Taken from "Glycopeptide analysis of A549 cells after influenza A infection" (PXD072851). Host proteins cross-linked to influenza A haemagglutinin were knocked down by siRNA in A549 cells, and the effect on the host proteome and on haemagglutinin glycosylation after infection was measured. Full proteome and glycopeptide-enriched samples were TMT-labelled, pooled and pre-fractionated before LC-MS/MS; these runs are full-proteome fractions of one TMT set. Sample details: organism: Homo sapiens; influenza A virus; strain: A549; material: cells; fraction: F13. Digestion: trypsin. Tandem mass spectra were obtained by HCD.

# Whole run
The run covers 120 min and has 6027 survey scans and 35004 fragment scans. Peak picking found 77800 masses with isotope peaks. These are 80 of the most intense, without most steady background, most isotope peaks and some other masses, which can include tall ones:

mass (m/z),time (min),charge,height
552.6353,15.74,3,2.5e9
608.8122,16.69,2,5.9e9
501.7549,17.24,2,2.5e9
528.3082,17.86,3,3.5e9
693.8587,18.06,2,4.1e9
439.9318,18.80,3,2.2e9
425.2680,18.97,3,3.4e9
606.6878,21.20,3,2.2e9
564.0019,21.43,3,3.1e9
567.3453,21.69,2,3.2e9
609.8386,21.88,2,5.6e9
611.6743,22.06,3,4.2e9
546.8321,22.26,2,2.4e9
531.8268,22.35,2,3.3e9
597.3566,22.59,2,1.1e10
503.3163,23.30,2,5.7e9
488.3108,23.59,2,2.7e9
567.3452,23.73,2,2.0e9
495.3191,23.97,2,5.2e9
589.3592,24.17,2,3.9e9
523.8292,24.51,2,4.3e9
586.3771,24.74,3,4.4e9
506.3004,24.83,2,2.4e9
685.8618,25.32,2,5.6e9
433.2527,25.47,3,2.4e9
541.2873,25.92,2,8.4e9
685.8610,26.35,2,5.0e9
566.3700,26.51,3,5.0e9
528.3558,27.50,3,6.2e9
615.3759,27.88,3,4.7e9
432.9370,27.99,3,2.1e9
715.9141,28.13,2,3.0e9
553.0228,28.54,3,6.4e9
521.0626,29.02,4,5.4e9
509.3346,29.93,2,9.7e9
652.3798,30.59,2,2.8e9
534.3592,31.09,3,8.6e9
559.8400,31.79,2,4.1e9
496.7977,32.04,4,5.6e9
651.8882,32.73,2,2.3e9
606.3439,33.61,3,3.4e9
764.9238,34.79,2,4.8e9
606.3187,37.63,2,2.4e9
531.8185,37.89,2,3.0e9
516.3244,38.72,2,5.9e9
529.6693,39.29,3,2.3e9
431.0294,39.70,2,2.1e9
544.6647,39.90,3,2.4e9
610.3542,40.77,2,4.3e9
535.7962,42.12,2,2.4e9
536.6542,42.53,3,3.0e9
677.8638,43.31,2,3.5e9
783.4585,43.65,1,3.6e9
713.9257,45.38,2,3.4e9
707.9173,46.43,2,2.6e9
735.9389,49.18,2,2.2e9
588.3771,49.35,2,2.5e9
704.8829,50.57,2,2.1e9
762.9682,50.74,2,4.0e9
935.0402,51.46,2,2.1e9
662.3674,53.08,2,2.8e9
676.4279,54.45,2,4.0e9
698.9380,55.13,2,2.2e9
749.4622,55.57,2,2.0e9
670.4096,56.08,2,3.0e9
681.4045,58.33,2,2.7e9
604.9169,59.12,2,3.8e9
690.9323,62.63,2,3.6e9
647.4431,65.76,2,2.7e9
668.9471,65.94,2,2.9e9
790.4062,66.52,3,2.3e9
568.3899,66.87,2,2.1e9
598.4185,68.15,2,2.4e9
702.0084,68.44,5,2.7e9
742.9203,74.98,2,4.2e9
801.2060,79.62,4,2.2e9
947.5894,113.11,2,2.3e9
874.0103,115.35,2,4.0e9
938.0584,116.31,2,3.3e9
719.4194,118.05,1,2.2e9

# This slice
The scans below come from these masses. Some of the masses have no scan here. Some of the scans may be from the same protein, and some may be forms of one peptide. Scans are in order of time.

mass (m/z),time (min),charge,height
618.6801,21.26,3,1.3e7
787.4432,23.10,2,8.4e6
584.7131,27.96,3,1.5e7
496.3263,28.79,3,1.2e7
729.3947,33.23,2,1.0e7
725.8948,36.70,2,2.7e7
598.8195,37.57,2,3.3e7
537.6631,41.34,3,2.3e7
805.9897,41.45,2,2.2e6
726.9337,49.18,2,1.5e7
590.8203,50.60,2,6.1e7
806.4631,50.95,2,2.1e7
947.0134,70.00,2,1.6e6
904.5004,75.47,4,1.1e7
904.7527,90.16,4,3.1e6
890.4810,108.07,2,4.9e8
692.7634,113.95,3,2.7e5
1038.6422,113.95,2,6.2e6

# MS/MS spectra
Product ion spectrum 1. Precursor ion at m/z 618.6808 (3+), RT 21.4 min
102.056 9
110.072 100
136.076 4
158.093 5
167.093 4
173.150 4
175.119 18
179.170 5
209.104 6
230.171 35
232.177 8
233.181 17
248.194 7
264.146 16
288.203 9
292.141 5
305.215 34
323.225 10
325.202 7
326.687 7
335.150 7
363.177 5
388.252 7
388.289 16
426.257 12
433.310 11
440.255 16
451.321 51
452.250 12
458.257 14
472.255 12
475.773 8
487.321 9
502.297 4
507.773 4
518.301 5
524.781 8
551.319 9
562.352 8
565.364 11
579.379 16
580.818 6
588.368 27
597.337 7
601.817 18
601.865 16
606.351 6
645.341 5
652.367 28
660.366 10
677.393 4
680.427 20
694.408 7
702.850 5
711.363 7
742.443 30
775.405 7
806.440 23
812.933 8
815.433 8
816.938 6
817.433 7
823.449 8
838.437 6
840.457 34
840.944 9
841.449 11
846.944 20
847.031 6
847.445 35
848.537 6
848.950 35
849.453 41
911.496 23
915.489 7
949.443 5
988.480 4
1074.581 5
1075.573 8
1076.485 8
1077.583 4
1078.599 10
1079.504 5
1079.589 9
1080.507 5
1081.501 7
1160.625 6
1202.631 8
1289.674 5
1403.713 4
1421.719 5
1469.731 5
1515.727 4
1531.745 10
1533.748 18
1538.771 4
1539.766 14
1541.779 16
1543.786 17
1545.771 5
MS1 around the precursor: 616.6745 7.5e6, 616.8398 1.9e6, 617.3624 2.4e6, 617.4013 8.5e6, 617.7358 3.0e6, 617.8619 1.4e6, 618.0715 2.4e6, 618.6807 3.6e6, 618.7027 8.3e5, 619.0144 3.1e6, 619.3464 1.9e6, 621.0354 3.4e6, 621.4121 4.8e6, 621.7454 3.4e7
Identified fragments:
451.321 → y1 +K(+304.21)
565.364 → y2 +N
694.408 → y3 +E
823.449 → y4 +E
677.393 → b3 +(+304.21)-SRE
1160.625 → b8
580.818 → b8²⁺
1289.674 → b9 +E
645.341 → b9²⁺
1403.713 → b10 +N
433.310 → y1-H2O
660.366 → b3-NH3
915.489 → b6-NH3
102.056 → Imm-E
305.215 → tag ion
Best match: (+304.21)-SREPTGVEENK(+304.21)
Probability correct: 90%

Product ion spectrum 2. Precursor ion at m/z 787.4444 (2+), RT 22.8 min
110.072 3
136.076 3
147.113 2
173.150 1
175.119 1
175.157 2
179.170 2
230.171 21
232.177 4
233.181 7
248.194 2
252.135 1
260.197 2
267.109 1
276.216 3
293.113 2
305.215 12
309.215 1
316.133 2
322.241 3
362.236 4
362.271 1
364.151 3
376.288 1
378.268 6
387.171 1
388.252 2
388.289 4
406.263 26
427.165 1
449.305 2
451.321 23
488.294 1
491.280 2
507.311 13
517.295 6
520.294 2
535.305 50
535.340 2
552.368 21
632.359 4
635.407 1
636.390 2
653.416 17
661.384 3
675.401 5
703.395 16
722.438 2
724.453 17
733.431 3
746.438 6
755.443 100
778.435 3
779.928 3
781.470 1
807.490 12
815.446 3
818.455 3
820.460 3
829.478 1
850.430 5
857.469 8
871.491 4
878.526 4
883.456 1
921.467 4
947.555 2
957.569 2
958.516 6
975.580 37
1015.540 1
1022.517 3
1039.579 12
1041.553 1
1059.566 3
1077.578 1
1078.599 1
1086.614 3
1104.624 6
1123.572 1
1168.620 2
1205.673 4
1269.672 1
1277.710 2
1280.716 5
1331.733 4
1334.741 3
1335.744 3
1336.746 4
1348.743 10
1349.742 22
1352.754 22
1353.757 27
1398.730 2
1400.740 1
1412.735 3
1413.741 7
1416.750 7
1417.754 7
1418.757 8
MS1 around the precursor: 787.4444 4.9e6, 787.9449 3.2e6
Identified fragments:
451.321 → y1 +K(+304.21)
552.368 → y2 +T
653.416 → y3 +T
724.453 → y4 +A
871.491 → y5 +M(+15.99)
1039.579 → y7 +PA
520.294 → y7²⁺
1168.620 → y8 +E
406.263 → b1 +(+304.21)-T
535.305 → b2 +E
632.359 → b3 +P
703.395 → b4 +A
850.430 → b5 +M(+15.99)
921.467 → b6 +A
1022.517 → b7 +T
1123.572 → b8 +T
535.340 → y2-NH3
635.407 → y3-H2O
636.390 → y3-NH3
807.490 → y5-CH4SO
878.526 → y6-CH4SO
975.580 → y7-CH4SO
488.294 → y7-CH4SO²⁺
1104.624 → y8-CH4SO
517.295 → b2-H2O
857.469 → b6-CH4SO
958.516 → b7-CH4SO
1059.566 → b8-CH4SO
378.268 → a1
507.311 → a2
675.401 → a4
755.443 → precursor-CH4SO²⁺
778.435 → precursor-H2O²⁺
316.133 → int(PAM(+15.99))
387.171 → int(PAM(+15.99)A)
305.215 → tag ion
Best match: (+304.21)-TEPAM(+15.99)ATTK(+304.21)
Probability correct: 99%

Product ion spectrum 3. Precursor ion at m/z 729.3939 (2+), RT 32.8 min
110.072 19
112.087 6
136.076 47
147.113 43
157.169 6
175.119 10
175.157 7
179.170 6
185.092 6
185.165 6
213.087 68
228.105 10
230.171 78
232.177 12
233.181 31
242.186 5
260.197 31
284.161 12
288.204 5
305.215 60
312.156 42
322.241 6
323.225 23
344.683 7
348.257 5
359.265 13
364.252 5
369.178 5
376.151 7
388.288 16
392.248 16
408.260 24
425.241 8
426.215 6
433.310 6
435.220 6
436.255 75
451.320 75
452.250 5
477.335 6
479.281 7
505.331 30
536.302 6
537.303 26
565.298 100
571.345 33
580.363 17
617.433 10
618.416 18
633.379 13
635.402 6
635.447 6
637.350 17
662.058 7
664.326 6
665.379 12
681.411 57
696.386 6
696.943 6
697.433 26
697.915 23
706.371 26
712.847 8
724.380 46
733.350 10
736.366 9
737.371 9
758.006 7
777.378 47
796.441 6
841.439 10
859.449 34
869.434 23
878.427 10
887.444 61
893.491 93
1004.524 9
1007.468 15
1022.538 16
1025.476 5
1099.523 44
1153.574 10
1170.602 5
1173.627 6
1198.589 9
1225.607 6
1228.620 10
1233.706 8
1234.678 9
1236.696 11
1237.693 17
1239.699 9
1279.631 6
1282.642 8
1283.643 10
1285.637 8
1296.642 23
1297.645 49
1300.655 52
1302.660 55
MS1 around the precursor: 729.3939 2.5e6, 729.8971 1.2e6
Identified fragments:
451.320 → y1 +K(+304.21)
580.363 → y2 +E
681.411 → y3 +T
796.441 → y4 +D
893.491 → y5 +P
1022.538 → y6 +E
436.255 → b1 +(+304.21)-M
565.298 → b2 +E
777.378 → b4 +PD
878.427 → b5 +T
1007.468 → b6 +E
433.310 → y1-H2O
1004.524 → y6-H2O
408.260 → a1
537.303 → a2
305.215 → tag ion
Best match: (+304.21)-MEPDTEK(+304.21)
Probability correct: 99%

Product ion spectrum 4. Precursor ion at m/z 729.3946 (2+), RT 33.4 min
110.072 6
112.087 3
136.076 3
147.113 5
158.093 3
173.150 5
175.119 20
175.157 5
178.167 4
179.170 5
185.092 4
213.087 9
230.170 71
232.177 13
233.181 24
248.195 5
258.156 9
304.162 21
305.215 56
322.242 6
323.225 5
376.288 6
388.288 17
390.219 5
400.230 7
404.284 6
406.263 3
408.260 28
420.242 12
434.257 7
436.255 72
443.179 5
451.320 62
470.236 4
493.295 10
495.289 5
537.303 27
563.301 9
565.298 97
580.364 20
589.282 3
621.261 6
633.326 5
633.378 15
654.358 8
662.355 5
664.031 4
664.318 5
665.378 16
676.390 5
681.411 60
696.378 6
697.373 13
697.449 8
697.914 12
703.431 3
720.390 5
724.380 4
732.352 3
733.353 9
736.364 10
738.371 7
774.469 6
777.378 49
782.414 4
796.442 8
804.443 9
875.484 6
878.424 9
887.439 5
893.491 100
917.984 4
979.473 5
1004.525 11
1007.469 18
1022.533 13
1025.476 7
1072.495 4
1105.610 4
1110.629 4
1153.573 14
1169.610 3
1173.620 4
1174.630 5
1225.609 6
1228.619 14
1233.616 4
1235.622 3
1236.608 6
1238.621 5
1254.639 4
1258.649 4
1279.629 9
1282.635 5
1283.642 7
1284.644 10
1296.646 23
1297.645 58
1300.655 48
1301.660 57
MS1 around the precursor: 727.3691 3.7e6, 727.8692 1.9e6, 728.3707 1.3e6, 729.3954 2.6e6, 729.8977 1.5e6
Same precursor as scan 3. The peaks in common include scan 3's b5, b6, y1, y2, y3, y4, y5 and y6.
Identified fragments:
451.320 → y1 +K(+304.21)
580.364 → y2 +E
681.411 → y3 +T
796.442 → y4 +D
893.491 → y5 +P
1022.533 → y6 +E
436.255 → b1 +(+304.21)-M
565.298 → b2 +E
662.355 → b3 +P
777.378 → b4 +D
878.424 → b5 +T
1007.469 → b6 +E
875.484 → y5-H2O
1004.525 → y6-H2O
408.260 → a1
537.303 → a2
979.473 → a6
720.390 → precursor-H2O²⁺
185.092 → int(PD-CO)
213.087 → int(PD)
443.179 → int(EPDT)
305.215 → tag ion
Best match: (+304.21)-MEPDTEK(+304.21)
Probability correct: 99%

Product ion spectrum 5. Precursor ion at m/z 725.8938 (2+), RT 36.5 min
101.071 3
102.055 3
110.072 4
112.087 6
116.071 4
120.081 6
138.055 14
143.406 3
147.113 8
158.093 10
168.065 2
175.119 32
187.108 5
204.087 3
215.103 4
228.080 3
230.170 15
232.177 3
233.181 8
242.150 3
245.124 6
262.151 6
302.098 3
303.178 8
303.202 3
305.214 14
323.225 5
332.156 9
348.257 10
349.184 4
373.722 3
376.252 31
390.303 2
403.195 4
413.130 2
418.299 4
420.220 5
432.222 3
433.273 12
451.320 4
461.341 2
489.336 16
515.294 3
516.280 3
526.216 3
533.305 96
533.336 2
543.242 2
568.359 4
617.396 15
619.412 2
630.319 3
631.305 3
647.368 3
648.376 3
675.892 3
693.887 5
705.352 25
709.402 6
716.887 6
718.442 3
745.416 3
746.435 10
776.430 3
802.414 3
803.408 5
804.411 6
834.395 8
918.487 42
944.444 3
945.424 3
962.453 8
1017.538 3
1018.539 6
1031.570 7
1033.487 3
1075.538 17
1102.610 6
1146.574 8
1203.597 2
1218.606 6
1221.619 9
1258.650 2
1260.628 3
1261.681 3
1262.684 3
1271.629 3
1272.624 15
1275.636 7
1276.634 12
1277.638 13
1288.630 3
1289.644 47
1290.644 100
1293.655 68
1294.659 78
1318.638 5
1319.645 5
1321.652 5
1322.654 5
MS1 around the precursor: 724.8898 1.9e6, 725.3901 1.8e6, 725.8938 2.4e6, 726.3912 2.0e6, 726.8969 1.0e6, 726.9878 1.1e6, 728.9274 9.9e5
Identified fragments:
175.119 → y1 +R
262.151 → y2 +S
349.184 → y3 +S
420.220 → y4 +A
533.305 → y5 +L
705.352 → y7 +GD
834.395 → y8 +E
962.453 → y9 +Q
1075.538 → y10 +L
376.252 → b1 +(+304.21)-A
489.336 → b2 +L
617.396 → b3 +Q
746.435 → b4 +E
918.487 → b6 +GD
1031.570 → b7 +L
1102.610 → b8 +A
158.093 → y1-NH3
245.124 → y2-NH3
332.156 → y3-NH3
403.195 → y4-NH3
515.294 → y5-H2O
516.280 → y5-NH3
630.319 → y6-H2O
631.305 → y6-NH3
944.444 → y9-H2O
945.424 → y9-NH3
1258.650 → b10-H2O
348.257 → a1
461.341 → a2
718.442 → a4
716.887 → precursor-H2O²⁺
302.098 → int(EGD)
101.071 → Imm-Q
102.055 → Imm-E
112.087 → Imm-R-NH3
305.214 → tag ion
Best match: (+304.21)-ALQEGDLASSR
Probability correct: 99%

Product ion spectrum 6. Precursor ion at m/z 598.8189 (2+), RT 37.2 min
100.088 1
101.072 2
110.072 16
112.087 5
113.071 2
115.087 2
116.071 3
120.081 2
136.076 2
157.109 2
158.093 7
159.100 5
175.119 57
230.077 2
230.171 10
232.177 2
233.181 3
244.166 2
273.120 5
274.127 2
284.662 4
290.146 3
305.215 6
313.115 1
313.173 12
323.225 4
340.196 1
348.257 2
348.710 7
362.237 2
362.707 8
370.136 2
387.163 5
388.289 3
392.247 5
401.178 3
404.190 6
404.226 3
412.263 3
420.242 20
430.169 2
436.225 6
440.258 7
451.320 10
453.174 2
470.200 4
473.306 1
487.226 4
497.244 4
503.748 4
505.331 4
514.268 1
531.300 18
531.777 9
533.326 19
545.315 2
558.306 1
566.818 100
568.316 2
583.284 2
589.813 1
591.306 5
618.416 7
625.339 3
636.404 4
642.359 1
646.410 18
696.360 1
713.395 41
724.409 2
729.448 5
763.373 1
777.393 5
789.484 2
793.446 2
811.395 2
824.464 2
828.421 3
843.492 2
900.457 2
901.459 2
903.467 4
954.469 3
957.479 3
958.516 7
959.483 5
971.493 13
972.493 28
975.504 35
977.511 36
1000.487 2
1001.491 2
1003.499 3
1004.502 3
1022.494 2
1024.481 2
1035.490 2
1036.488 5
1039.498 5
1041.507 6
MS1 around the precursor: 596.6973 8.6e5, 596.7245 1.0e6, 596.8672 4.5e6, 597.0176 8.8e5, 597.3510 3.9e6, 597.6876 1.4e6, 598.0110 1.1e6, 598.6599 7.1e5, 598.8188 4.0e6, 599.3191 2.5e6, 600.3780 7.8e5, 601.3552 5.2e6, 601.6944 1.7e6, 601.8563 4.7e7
Identified fragments:
175.119 → y1 +R
290.146 → y2 +D
404.190 → y3 +N
777.393 → y6 +LLM(+15.99)
420.242 → b1 +(+304.21)-D
533.326 → b2 +L
646.410 → b3 +L
793.446 → b4 +M(+15.99)
157.109 → y1-H2O
158.093 → y1-NH3
273.120 → y2-NH3
387.163 → y3-NH3
487.226 → y4-CH4SO
713.395 → y6-CH4SO
729.448 → b4-CH4SO
843.492 → b5-CH4SO
958.516 → b6-CH4SO
1004.502 → b6-H2O
392.247 → a1
505.331 → a2
618.416 → a3
566.818 → precursor-CH4SO²⁺
589.813 → precursor-H2O²⁺
112.087 → Imm-R-NH3
305.215 → tag ion
Best match: (+304.21)-DLLM(+15.99)NDR
Probability correct: 99%

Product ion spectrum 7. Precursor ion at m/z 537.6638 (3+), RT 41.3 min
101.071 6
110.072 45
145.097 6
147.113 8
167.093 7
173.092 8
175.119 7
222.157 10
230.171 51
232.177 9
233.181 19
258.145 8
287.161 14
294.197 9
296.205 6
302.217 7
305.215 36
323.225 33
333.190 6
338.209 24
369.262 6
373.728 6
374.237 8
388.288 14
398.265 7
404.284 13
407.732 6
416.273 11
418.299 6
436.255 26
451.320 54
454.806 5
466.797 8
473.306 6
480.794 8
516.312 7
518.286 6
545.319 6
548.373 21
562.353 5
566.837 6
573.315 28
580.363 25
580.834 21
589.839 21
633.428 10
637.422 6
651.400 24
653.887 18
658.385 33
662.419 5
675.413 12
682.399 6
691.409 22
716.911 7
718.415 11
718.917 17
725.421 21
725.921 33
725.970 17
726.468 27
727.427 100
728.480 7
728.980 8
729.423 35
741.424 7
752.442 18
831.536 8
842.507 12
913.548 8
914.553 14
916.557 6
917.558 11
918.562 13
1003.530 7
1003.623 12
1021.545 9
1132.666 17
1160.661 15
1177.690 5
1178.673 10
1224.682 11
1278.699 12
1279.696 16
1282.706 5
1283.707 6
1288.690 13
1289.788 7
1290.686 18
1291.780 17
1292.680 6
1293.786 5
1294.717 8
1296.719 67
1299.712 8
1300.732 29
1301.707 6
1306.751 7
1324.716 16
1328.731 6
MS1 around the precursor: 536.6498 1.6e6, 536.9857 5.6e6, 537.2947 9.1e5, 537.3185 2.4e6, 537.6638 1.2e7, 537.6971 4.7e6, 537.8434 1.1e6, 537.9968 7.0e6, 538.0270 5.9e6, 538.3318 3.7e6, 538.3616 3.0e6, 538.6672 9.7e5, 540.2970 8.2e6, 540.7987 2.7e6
Identified fragments:
451.320 → y1 +K(+304.21)
580.363 → y2 +E
651.400 → y3 +A
752.442 → y4 +T
404.284 → b1 +(+304.21)-V
675.413 → b3 +RD
338.209 → b3²⁺
373.728 → b4²⁺ +A
480.794 → b6²⁺ +LT
516.312 → b7²⁺ +A
1160.661 → b8 +E
580.834 → b8²⁺
562.353 → y2-H2O
918.562 → y6-H2O
658.385 → b3-NH3
729.423 → b4-NH3
842.507 → b5-NH3
1132.666 → a8
305.215 → tag ion
Best match: (+304.21)-VRDALTAEK(+304.21)
Probability correct: 99%

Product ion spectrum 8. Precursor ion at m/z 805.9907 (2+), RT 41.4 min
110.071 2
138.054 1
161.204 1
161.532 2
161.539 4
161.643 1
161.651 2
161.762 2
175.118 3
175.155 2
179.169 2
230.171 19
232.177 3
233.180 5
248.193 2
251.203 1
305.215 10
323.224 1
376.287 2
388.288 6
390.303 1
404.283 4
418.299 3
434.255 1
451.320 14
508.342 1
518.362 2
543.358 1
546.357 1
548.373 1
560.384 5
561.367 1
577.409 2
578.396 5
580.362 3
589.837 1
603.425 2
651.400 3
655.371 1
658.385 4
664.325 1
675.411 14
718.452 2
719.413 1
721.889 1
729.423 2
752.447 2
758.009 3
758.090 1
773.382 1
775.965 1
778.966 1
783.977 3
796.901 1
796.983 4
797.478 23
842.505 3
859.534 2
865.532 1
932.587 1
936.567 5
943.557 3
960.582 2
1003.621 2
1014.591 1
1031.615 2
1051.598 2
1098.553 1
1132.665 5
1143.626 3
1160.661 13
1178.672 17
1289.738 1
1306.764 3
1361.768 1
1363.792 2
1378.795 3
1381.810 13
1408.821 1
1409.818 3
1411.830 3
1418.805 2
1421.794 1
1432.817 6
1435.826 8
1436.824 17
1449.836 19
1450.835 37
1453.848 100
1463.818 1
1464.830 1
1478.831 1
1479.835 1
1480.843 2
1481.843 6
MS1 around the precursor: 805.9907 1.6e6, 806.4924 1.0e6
The same neutral mass as scan 7, in a different charge state and at about the same time. Recurring here: scan 7's b1, b3, b8, y1, y2, y3 and y4.
Identified fragments:
451.320 → y1 +K(+304.21)
580.362 → y2 +E
651.400 → y3 +A
752.447 → y4 +T
865.532 → y5 +L
936.567 → y6 +A
1051.598 → y7 +D
404.283 → b1 +(+304.21)-V
560.384 → b2 +R
675.411 → b3 +D
859.534 → b5 +AL
960.582 → b6 +T
1031.615 → b7 +A
1160.661 → b8 +E
543.358 → b2-NH3
658.385 → b3-NH3
729.423 → b4-NH3
842.505 → b5-NH3
943.557 → b6-NH3
1014.591 → b7-NH3
1143.626 → b8-NH3
376.287 → a1
932.587 → a6
1003.621 → a7
1132.665 → a8
796.983 → precursor-H2O²⁺
797.478 → precursor-NH3²⁺
305.215 → tag ion
Best match: (+304.21)-VRDALTAEK(+304.21)
Probability correct: 99%

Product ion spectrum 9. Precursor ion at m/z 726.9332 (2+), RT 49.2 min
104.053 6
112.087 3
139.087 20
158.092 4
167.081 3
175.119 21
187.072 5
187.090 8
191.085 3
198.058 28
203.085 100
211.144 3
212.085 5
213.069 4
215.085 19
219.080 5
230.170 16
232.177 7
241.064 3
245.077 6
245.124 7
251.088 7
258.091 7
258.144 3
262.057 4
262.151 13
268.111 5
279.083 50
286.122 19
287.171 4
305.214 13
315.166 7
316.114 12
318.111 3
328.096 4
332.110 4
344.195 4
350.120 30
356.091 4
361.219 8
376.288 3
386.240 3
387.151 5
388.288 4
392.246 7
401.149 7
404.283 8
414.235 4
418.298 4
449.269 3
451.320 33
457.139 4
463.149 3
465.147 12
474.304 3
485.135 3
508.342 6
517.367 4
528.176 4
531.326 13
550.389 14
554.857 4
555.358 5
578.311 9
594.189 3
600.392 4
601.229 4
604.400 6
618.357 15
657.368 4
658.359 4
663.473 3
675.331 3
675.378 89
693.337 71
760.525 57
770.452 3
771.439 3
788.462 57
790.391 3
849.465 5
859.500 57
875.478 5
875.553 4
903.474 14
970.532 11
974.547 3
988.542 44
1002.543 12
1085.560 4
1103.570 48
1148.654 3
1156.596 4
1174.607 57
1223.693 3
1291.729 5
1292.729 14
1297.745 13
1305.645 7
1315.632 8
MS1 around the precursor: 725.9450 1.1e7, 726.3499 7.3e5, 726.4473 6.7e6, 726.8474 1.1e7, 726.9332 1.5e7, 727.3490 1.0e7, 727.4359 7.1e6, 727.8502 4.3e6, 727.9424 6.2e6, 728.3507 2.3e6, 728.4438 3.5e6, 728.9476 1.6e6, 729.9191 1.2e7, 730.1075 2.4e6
Identified fragments:
451.320 → y1 +K(+304.21)
550.389 → y2 +V
663.473 → y3 +L
760.525 → y4 +P
875.553 → y5 +D
392.246 → b1 +(+304.21)-S
449.269 → b2 +G
578.311 → b3 +E
693.337 → b4 +D
790.391 → b5 +P
903.474 → b6 +L
1002.543 → b7 +V
675.331 → b4-H2O
875.478 → a6
974.547 → a7
305.214 → tag ion
Best match: (+304.21)-SGEDPLVK(+304.21)
Probability correct: 99%

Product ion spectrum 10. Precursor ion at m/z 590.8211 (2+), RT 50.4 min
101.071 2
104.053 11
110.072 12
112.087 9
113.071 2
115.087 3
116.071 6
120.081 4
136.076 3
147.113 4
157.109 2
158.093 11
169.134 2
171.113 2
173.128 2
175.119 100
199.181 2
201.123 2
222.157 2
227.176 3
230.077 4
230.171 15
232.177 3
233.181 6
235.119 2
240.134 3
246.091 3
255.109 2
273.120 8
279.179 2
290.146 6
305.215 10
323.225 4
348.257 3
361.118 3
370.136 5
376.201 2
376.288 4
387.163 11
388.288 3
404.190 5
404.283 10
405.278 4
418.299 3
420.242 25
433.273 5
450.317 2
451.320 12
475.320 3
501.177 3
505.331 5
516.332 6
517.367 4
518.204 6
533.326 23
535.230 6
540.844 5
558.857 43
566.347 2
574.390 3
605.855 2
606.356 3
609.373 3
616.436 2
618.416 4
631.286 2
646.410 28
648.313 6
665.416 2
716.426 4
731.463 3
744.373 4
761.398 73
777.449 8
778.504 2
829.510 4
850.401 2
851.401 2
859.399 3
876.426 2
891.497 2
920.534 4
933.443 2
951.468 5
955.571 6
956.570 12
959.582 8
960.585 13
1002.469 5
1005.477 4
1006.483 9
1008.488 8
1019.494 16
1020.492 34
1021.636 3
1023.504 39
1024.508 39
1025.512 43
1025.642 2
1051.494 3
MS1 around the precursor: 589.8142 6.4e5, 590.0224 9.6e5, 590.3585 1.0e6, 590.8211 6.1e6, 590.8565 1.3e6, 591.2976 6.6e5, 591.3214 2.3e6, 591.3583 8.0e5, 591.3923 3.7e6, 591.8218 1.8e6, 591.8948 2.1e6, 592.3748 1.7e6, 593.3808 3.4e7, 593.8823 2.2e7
Against scan 6, the neutral mass is about 16.00 Da lighter. Recurring here: scan 6's b1, b2, b3, y1, y2 and y3. Moved by the same mass: that scan's b4 to 777.449, y6 to 761.398.
Identified fragments:
175.119 → y1 +R
290.146 → y2 +D
404.190 → y3 +N
535.230 → y4 +M
648.313 → y5 +L
761.398 → y6 +L
420.242 → b1 +(+304.21)-D
533.326 → b2 +L
646.410 → b3 +L
777.449 → b4 +M
891.497 → b5 +N
157.109 → y1-H2O
158.093 → y1-NH3
273.120 → y2-NH3
387.163 → y3-NH3
518.204 → y4-NH3
631.286 → y5-NH3
744.373 → y6-NH3
505.331 → a2
618.416 → a3
361.118 → int(MND)
104.053 → Imm-M
112.087 → Imm-R-NH3
305.215 → tag ion
Best match: (+304.21)-DLLMNDR
Probability correct: 99%

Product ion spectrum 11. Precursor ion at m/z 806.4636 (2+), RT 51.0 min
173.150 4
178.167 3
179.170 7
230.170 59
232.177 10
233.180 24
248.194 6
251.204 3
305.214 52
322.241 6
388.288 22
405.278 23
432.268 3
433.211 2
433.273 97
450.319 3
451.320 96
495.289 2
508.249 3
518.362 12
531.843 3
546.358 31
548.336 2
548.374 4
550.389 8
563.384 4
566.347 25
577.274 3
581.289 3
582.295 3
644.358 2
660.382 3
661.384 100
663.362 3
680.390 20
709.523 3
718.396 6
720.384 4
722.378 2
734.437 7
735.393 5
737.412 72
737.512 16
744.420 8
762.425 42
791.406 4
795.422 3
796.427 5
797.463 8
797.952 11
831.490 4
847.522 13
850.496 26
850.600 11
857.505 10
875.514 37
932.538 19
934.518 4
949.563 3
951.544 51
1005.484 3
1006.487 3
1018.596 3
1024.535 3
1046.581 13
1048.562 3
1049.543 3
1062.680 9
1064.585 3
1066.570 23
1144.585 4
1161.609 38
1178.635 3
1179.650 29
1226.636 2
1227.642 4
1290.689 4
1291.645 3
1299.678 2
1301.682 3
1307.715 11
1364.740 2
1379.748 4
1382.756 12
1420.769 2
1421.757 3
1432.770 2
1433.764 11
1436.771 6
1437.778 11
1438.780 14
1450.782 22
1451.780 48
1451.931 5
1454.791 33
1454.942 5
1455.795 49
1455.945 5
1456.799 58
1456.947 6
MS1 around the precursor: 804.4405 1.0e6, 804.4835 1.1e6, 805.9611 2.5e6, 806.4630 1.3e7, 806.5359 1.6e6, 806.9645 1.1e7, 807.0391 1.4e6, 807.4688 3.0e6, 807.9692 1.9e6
Identified fragments:
451.320 → y1 +K(+304.21)
566.347 → y2 +D
680.390 → y3 +N
737.412 → y4 +G
850.496 → y5 +L
951.544 → y6 +T
1066.570 → y7 +D
1179.650 → y8 +L
433.273 → b1 +(+304.21)-Q
546.358 → b2 +L
661.384 → b3 +D
762.425 → b4 +T
875.514 → b5 +L
932.538 → b6 +G
1046.581 → b7 +N
1161.609 → b8 +D
548.336 → y2-H2O
663.362 → y3-NH3
720.384 → y4-NH3
934.518 → y6-NH3
1048.562 → y7-H2O
1049.543 → y7-NH3
644.358 → b3-NH3
744.420 → b4-H2O
857.505 → b5-H2O
1144.585 → b8-NH3
405.278 → a1
518.362 → a2
734.437 → a4
847.522 → a5
797.463 → precursor-H2O²⁺
797.952 → precursor-NH3²⁺
305.214 → tag ion
Best match: (+304.21)-QLDTLGNDK(+304.21)
Probability correct: 99%

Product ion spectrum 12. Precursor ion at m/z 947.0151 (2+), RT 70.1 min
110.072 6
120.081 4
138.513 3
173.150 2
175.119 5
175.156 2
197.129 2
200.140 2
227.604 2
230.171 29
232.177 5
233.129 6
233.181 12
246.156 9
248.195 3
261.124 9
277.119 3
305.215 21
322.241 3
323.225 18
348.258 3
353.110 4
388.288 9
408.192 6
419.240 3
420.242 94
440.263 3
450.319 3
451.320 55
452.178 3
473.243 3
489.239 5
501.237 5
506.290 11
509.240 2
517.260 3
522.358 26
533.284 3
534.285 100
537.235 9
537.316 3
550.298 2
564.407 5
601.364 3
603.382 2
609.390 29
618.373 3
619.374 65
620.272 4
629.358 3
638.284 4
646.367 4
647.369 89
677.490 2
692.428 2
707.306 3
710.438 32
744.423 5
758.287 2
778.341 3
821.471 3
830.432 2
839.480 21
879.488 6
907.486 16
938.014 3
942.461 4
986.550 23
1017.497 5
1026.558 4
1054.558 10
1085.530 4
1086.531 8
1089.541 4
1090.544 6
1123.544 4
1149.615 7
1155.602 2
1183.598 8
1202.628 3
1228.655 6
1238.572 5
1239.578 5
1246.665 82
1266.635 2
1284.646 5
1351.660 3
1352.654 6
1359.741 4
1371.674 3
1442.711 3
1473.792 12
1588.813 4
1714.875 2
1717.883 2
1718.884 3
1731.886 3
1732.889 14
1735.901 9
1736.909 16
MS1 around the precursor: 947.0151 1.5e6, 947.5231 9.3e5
Identified fragments:
451.320 → y1 +K(+304.21)
522.358 → y2 +A
609.390 → y3 +S
710.438 → y4 +T
839.480 → y5 +E
986.550 → y6 +F
1149.615 → y7 +Y
1246.665 → y8 +P
1359.741 → y9 +I
1473.792 → y10 +N
420.242 → b1 +(+304.21)-N(+0.98)
534.285 → b2 +N
647.369 → b3 +I
744.423 → b4 +P
907.486 → b5 +Y
1054.558 → b6 +F
1183.598 → b7 +E
1284.646 → b8 +T
1371.674 → b9 +S
1442.711 → b10 +A
692.428 → y4-H2O
821.471 → y5-H2O
1228.655 → y8-H2O
517.260 → b2-NH3
629.358 → b3-H2O
1266.635 → b8-H2O
506.290 → a2
619.374 → a3
879.488 → a5
1026.558 → a6
1155.602 → a7
938.014 → precursor-H2O²⁺
233.129 → int(PY-CO)
261.124 → int(PY)
277.119 → int(FE)
408.192 → int(PYF)
537.235 → int(PYFE)
638.284 → int(PYFET)
120.081 → Imm-F
305.215 → tag ion
Best match: (+304.21)-N(+0.98)NIPYFETSAK(+304.21)
Probability correct: 99%

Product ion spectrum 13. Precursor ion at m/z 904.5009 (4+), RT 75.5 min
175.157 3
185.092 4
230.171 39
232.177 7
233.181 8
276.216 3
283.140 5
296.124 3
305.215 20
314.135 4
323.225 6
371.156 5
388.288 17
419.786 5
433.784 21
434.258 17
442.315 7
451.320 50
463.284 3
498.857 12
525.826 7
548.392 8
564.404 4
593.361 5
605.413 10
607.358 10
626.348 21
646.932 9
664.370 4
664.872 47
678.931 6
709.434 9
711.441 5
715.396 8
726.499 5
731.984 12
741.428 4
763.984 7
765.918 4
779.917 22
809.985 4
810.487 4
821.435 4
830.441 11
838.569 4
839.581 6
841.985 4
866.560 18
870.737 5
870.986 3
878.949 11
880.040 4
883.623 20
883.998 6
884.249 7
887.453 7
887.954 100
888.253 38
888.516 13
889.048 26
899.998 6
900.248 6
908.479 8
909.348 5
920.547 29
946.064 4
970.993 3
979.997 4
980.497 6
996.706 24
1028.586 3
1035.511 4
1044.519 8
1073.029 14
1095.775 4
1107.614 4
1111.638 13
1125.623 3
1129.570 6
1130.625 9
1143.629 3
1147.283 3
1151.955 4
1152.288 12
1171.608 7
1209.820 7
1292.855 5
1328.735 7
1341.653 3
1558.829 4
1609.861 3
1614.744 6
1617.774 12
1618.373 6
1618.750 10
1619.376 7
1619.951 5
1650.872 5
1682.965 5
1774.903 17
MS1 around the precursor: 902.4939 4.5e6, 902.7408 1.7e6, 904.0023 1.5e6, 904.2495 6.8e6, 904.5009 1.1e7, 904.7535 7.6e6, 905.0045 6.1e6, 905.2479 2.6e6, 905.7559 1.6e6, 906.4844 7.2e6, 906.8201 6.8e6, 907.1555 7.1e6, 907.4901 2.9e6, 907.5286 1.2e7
Identified fragments:
451.320 → y1 +K(+304.21)
883.623 → y2 +K(+304.21)
442.315 → y2²⁺
996.706 → y3 +L
498.857 → y3²⁺
1095.775 → y4 +V
548.392 → y4²⁺
1209.820 → y5 +N
605.413 → y5²⁺
678.931 → y6²⁺ +M(+15.99)
763.984 → y8²⁺ +GL
920.547 → y11²⁺ +PSE
1028.586 → y13²⁺ +TD
1143.629 → y15²⁺ +TE
434.258 → b1 +(+304.21)-E
866.560 → b2 +K(+304.21)
433.784 → b2²⁺
525.826 → b4²⁺ +PS
607.358 → b5²⁺ +Y
1328.735 → b6 +D
664.872 → b6²⁺
715.396 → b7²⁺ +T
1558.829 → b8 +E
779.917 → b8²⁺
830.441 → b9²⁺ +T
1774.903 → b10 +D
887.954 → b10²⁺
979.997 → b12²⁺ +PS
1044.519 → b13²⁺ +E
1073.029 → b14²⁺ +G
1129.570 → b15²⁺ +L
1292.855 → y6-CH4SO
646.932 → y6-CH4SO²⁺
731.984 → y8-CH4SO²⁺
1111.638 → y15-CH4SO²⁺
821.435 → b9-H2O²⁺
878.949 → b10-H2O²⁺
970.993 → b12-H2O²⁺
1035.511 → b13-H2O²⁺
838.569 → a2
888.253 → precursor-CH4SO⁴⁺
899.998 → precursor-NH3⁴⁺
185.092 → int(PS)
296.124 → int(TDP-H2O)
314.135 → int(TDP)
371.156 → int(PSEG)
305.215 → tag ion
900.248 → precursor-NH3⁴⁺ isotope
980.497 → b12²⁺ isotope
Best match: (+304.21)-EK(+304.21)PSYDTETDPSEGLM(+15.99)NVLK(+304.21)K(+304.21) as its M+1 isotope
Probability correct: 99%

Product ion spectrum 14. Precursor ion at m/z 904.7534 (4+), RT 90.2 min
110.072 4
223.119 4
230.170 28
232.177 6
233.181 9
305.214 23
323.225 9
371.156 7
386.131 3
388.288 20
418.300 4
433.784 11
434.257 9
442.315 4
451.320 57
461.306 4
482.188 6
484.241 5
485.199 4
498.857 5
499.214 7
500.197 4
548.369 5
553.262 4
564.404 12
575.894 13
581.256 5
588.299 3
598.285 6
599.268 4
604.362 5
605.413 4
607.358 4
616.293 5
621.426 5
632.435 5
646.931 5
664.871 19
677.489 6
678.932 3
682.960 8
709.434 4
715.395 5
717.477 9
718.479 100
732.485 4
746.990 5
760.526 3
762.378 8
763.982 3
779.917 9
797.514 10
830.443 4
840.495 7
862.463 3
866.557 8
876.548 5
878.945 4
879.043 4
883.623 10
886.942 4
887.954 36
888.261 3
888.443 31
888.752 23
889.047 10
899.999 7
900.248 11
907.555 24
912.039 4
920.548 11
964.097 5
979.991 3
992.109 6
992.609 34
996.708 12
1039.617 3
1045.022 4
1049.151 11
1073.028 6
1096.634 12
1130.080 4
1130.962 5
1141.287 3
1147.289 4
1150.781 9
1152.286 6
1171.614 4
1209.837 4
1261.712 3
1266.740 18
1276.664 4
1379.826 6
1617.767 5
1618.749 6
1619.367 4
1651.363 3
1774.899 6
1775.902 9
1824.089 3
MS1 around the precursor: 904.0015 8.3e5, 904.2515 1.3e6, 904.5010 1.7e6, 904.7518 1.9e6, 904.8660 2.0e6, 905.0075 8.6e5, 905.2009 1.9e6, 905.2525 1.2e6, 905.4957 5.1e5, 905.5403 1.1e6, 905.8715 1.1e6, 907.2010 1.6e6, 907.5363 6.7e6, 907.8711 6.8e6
Identified fragments:
451.320 → y1 +K(+304.21)
883.623 → y2 +K(+304.21)
442.315 → y2²⁺
996.708 → y3 +L
498.857 → y3²⁺
605.413 → y5²⁺ +NV
678.932 → y6²⁺ +M(+15.99)
763.982 → y8²⁺ +GL
920.548 → y11²⁺ +PSE
434.257 → b1 +(+304.21)-E
866.557 → b2 +K(+304.21)
433.784 → b2²⁺
607.358 → b5²⁺ +PSY
664.871 → b6²⁺ +D
715.395 → b7²⁺ +T
779.917 → b8²⁺ +E
830.443 → b9²⁺ +T
1774.899 → b10 +D
887.954 → b10²⁺
979.991 → b12²⁺ +PS
1073.028 → b14²⁺ +EG
646.931 → y6-CH4SO²⁺
912.039 → y11-NH3²⁺
878.945 → b10-H2O²⁺
899.999 → precursor-NH3⁴⁺
371.156 → int(PSEG)
484.241 → int(PSEGL)
305.214 → tag ion
900.248 → precursor-NH3⁴⁺ isotope
1775.902 → b10 isotope
Best match: (+304.21)-EK(+304.21)PSYDTETDPSEGLM(+15.99)NVLK(+304.21)K(+304.21) as its M+2 isotope
Probability correct: 99%

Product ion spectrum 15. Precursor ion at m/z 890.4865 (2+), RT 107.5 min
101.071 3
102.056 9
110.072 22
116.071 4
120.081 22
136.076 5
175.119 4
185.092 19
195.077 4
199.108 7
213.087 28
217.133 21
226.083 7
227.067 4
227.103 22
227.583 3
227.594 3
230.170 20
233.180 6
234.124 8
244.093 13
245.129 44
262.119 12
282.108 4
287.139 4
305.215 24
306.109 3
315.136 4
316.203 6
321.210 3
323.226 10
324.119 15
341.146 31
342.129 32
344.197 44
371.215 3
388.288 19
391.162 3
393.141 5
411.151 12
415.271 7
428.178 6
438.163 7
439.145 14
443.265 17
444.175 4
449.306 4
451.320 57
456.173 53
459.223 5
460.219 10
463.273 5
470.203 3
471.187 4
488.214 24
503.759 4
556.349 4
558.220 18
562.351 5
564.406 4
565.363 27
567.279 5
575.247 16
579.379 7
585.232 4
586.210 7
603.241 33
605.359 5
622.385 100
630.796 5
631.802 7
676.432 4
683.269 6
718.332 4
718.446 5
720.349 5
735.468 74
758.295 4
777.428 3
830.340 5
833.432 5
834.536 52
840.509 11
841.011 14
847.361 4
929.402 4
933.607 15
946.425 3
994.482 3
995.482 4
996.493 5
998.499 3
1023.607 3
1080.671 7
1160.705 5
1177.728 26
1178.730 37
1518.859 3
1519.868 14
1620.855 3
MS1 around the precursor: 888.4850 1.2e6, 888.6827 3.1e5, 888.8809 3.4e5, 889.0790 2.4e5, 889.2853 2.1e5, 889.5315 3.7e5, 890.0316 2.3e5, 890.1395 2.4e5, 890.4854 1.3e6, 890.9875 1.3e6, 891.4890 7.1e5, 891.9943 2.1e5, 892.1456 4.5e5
Identified fragments:
451.320 → y1 +K(+304.21)
565.363 → y2 +N
622.385 → y3 +G
735.468 → y4 +L
834.536 → y5 +V
933.607 → y6 +V
1080.671 → y7 +F
1177.728 → y8 +P
213.087 → b2 +DP
342.129 → b3 +E
456.173 → b4 +N
603.241 → b5 +F
847.361 → b7 +PF
946.425 → b8 +V
605.359 → y3-NH3
718.446 → y4-NH3
1160.705 → y8-NH3
195.077 → b2-H2O
324.119 → b3-H2O
438.163 → b4-H2O
439.145 → b4-NH3
585.232 → b5-H2O
586.210 → b5-NH3
683.269 → b6-NH3
830.340 → b7-NH3
929.402 → b8-NH3
185.092 → a2
428.178 → a4
575.247 → a5
199.108 → int(PE-CO)
217.133 → int(FP-CO)
226.083 → int(EN-H2O)
227.103 → int(PE)
234.124 → int(NF-CO)
244.093 → int(EN)
245.129 → int(FP)
262.119 → int(NF)
341.146 → int(PEN)
344.197 → int(PFV)
391.162 → int(ENF)
443.265 → int(PFVV)
488.214 → int(PENF)
556.349 → int(PFVVL)
102.056 → Imm-E
120.081 → Imm-F
305.215 → tag ion
1178.730 → y8 isotope
Best match: DPENFPFVVLGNK(+304.21)
Probability correct: 99%

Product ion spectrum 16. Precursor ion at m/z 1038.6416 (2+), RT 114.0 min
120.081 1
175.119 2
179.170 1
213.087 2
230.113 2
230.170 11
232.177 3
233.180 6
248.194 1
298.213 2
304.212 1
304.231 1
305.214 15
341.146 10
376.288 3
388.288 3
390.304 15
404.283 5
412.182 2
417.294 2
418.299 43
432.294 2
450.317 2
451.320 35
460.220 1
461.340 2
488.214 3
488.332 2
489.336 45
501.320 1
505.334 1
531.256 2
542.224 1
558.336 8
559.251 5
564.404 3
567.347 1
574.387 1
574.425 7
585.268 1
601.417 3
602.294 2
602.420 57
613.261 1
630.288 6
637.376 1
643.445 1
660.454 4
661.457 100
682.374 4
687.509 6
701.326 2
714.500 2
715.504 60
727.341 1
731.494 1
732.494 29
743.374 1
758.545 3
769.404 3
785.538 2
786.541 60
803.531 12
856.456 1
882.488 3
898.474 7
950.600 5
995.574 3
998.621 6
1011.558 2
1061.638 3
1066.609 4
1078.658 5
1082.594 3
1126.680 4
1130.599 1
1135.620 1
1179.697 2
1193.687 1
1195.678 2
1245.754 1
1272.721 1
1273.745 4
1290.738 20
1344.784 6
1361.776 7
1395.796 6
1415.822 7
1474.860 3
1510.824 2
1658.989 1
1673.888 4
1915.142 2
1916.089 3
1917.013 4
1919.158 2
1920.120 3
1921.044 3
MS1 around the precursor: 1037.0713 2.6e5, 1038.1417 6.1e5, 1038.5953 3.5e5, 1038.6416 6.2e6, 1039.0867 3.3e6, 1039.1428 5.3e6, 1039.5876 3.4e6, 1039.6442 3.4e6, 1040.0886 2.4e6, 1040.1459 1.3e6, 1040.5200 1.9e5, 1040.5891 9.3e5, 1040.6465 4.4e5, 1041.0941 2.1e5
Identified fragments:
451.320 → y1 +K(+304.21)
564.404 → y2 +L
661.457 → y3 +P
732.494 → y4 +A
803.531 → y5 +A
950.600 → y6 +F
1078.658 → y7 +Q
1193.687 → y8 +D
1290.738 → y9 +P
1361.776 → y10 +A
1474.860 → y11 +L
1658.989 → y13 +AL
418.299 → b1 +(+304.21)-I
489.336 → b2 +A
602.420 → b3 +L
715.504 → b4 +L
786.541 → b5 +A
998.621 → b7 +PD
1126.680 → b8 +Q
1273.745 → b9 +F
1344.784 → b10 +A
1415.822 → b11 +A
643.445 → y3-H2O
1061.638 → y7-NH3
1272.721 → y9-H2O
390.304 → a1
461.340 → a2
574.425 → a3
687.509 → a4
758.545 → a5
1245.754 → a9
213.087 → int(PD)
298.213 → int(ALL)
341.146 → int(PDQ)
412.182 → int(APDQ)
488.214 → int(PDQF)
559.251 → int(PDQFA)
630.288 → int(PDQFAA)
120.081 → Imm-F
305.214 → tag ion
Best match: (+304.21)-IALLAPDQFAAPLK(+304.21)
Probability correct: 99%

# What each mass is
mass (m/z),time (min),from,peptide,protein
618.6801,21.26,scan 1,(+304.21)-SREPTGVEENK(+304.21),RBBP6
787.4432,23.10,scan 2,(+304.21)-TEPAM(+15.99)ATTK(+304.21),RBBP6
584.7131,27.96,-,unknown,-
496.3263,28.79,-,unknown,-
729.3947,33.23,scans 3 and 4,(+304.21)-MEPDTEK(+304.21),RBBP6
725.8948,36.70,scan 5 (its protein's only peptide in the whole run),(+304.21)-ALQEGDLASSR,EXOC1 (rests on one peptide)
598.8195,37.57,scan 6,(+304.21)-DLLM(+15.99)NDR,PDS5B (or a close relative)
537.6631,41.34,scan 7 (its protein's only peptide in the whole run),(+304.21)-VRDALTAEK(+304.21),CACYBP (rests on one peptide)
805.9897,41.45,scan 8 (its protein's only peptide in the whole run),(+304.21)-VRDALTAEK(+304.21),CACYBP (rests on one peptide)
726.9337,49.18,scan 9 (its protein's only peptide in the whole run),(+304.21)-SGEDPLVK(+304.21),GNG11 (or a close relative) (rests on one peptide)
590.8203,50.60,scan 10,(+304.21)-DLLMNDR,PDS5B (or a close relative)
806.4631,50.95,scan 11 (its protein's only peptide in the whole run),(+304.21)-QLDTLGNDK(+304.21),"KRT4 (or a close relative), a contaminant (rests on one peptide)"
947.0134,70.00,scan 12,(+304.21)-N(+0.98)NIPYFETSAK(+304.21),RAB7A
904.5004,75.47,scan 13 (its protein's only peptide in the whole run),(+304.21)-EK(+304.21)PSYDTETDPSEGLM(+15.99)NVLK(+304.21)K(+304.21) as its M+1 isotope,CACYBP (rests on one peptide)
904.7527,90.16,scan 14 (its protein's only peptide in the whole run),(+304.21)-EK(+304.21)PSYDTETDPSEGLM(+15.99)NVLK(+304.21)K(+304.21) as its M+2 isotope,CACYBP (rests on one peptide)
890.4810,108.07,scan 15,DPENFPFVVLGNK(+304.21),RAB7A
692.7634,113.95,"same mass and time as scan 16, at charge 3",(+304.21)-IALLAPDQFAAPLK(+304.21),PDS5B
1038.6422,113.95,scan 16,(+304.21)-IALLAPDQFAAPLK(+304.21),PDS5B

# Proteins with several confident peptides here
- Scans 1, 2, 3 and 4: 3 peptides of E3 ubiquitin-protein ligase RBBP6 (RBBP6, Q7Z6E9). These scans cover residues 92-100, 960-970 and 1184-1190 of its 1792 residues.
- Scans 6, 10 and 16: 2 peptides of Sister chromatid cohesion protein PDS5 homolog B (PDS5B, Q9NTI5). These scans cover residues 773-786 and 796-802 of its 1447 residues. 1 of the peptides could also come from a close relative.
- Scans 7, 8, 13 and 14: 2 peptides of Calcyclin-binding protein (CACYBP, Q9HB71). These scans cover residues 25-33 and 177-197 of its 228 residues.
- Scans 12 and 15: 2 peptides of Ras-related protein Rab-7a (RAB7A, P51149). These scans cover residues 114-126 and 147-157 of its 207 residues.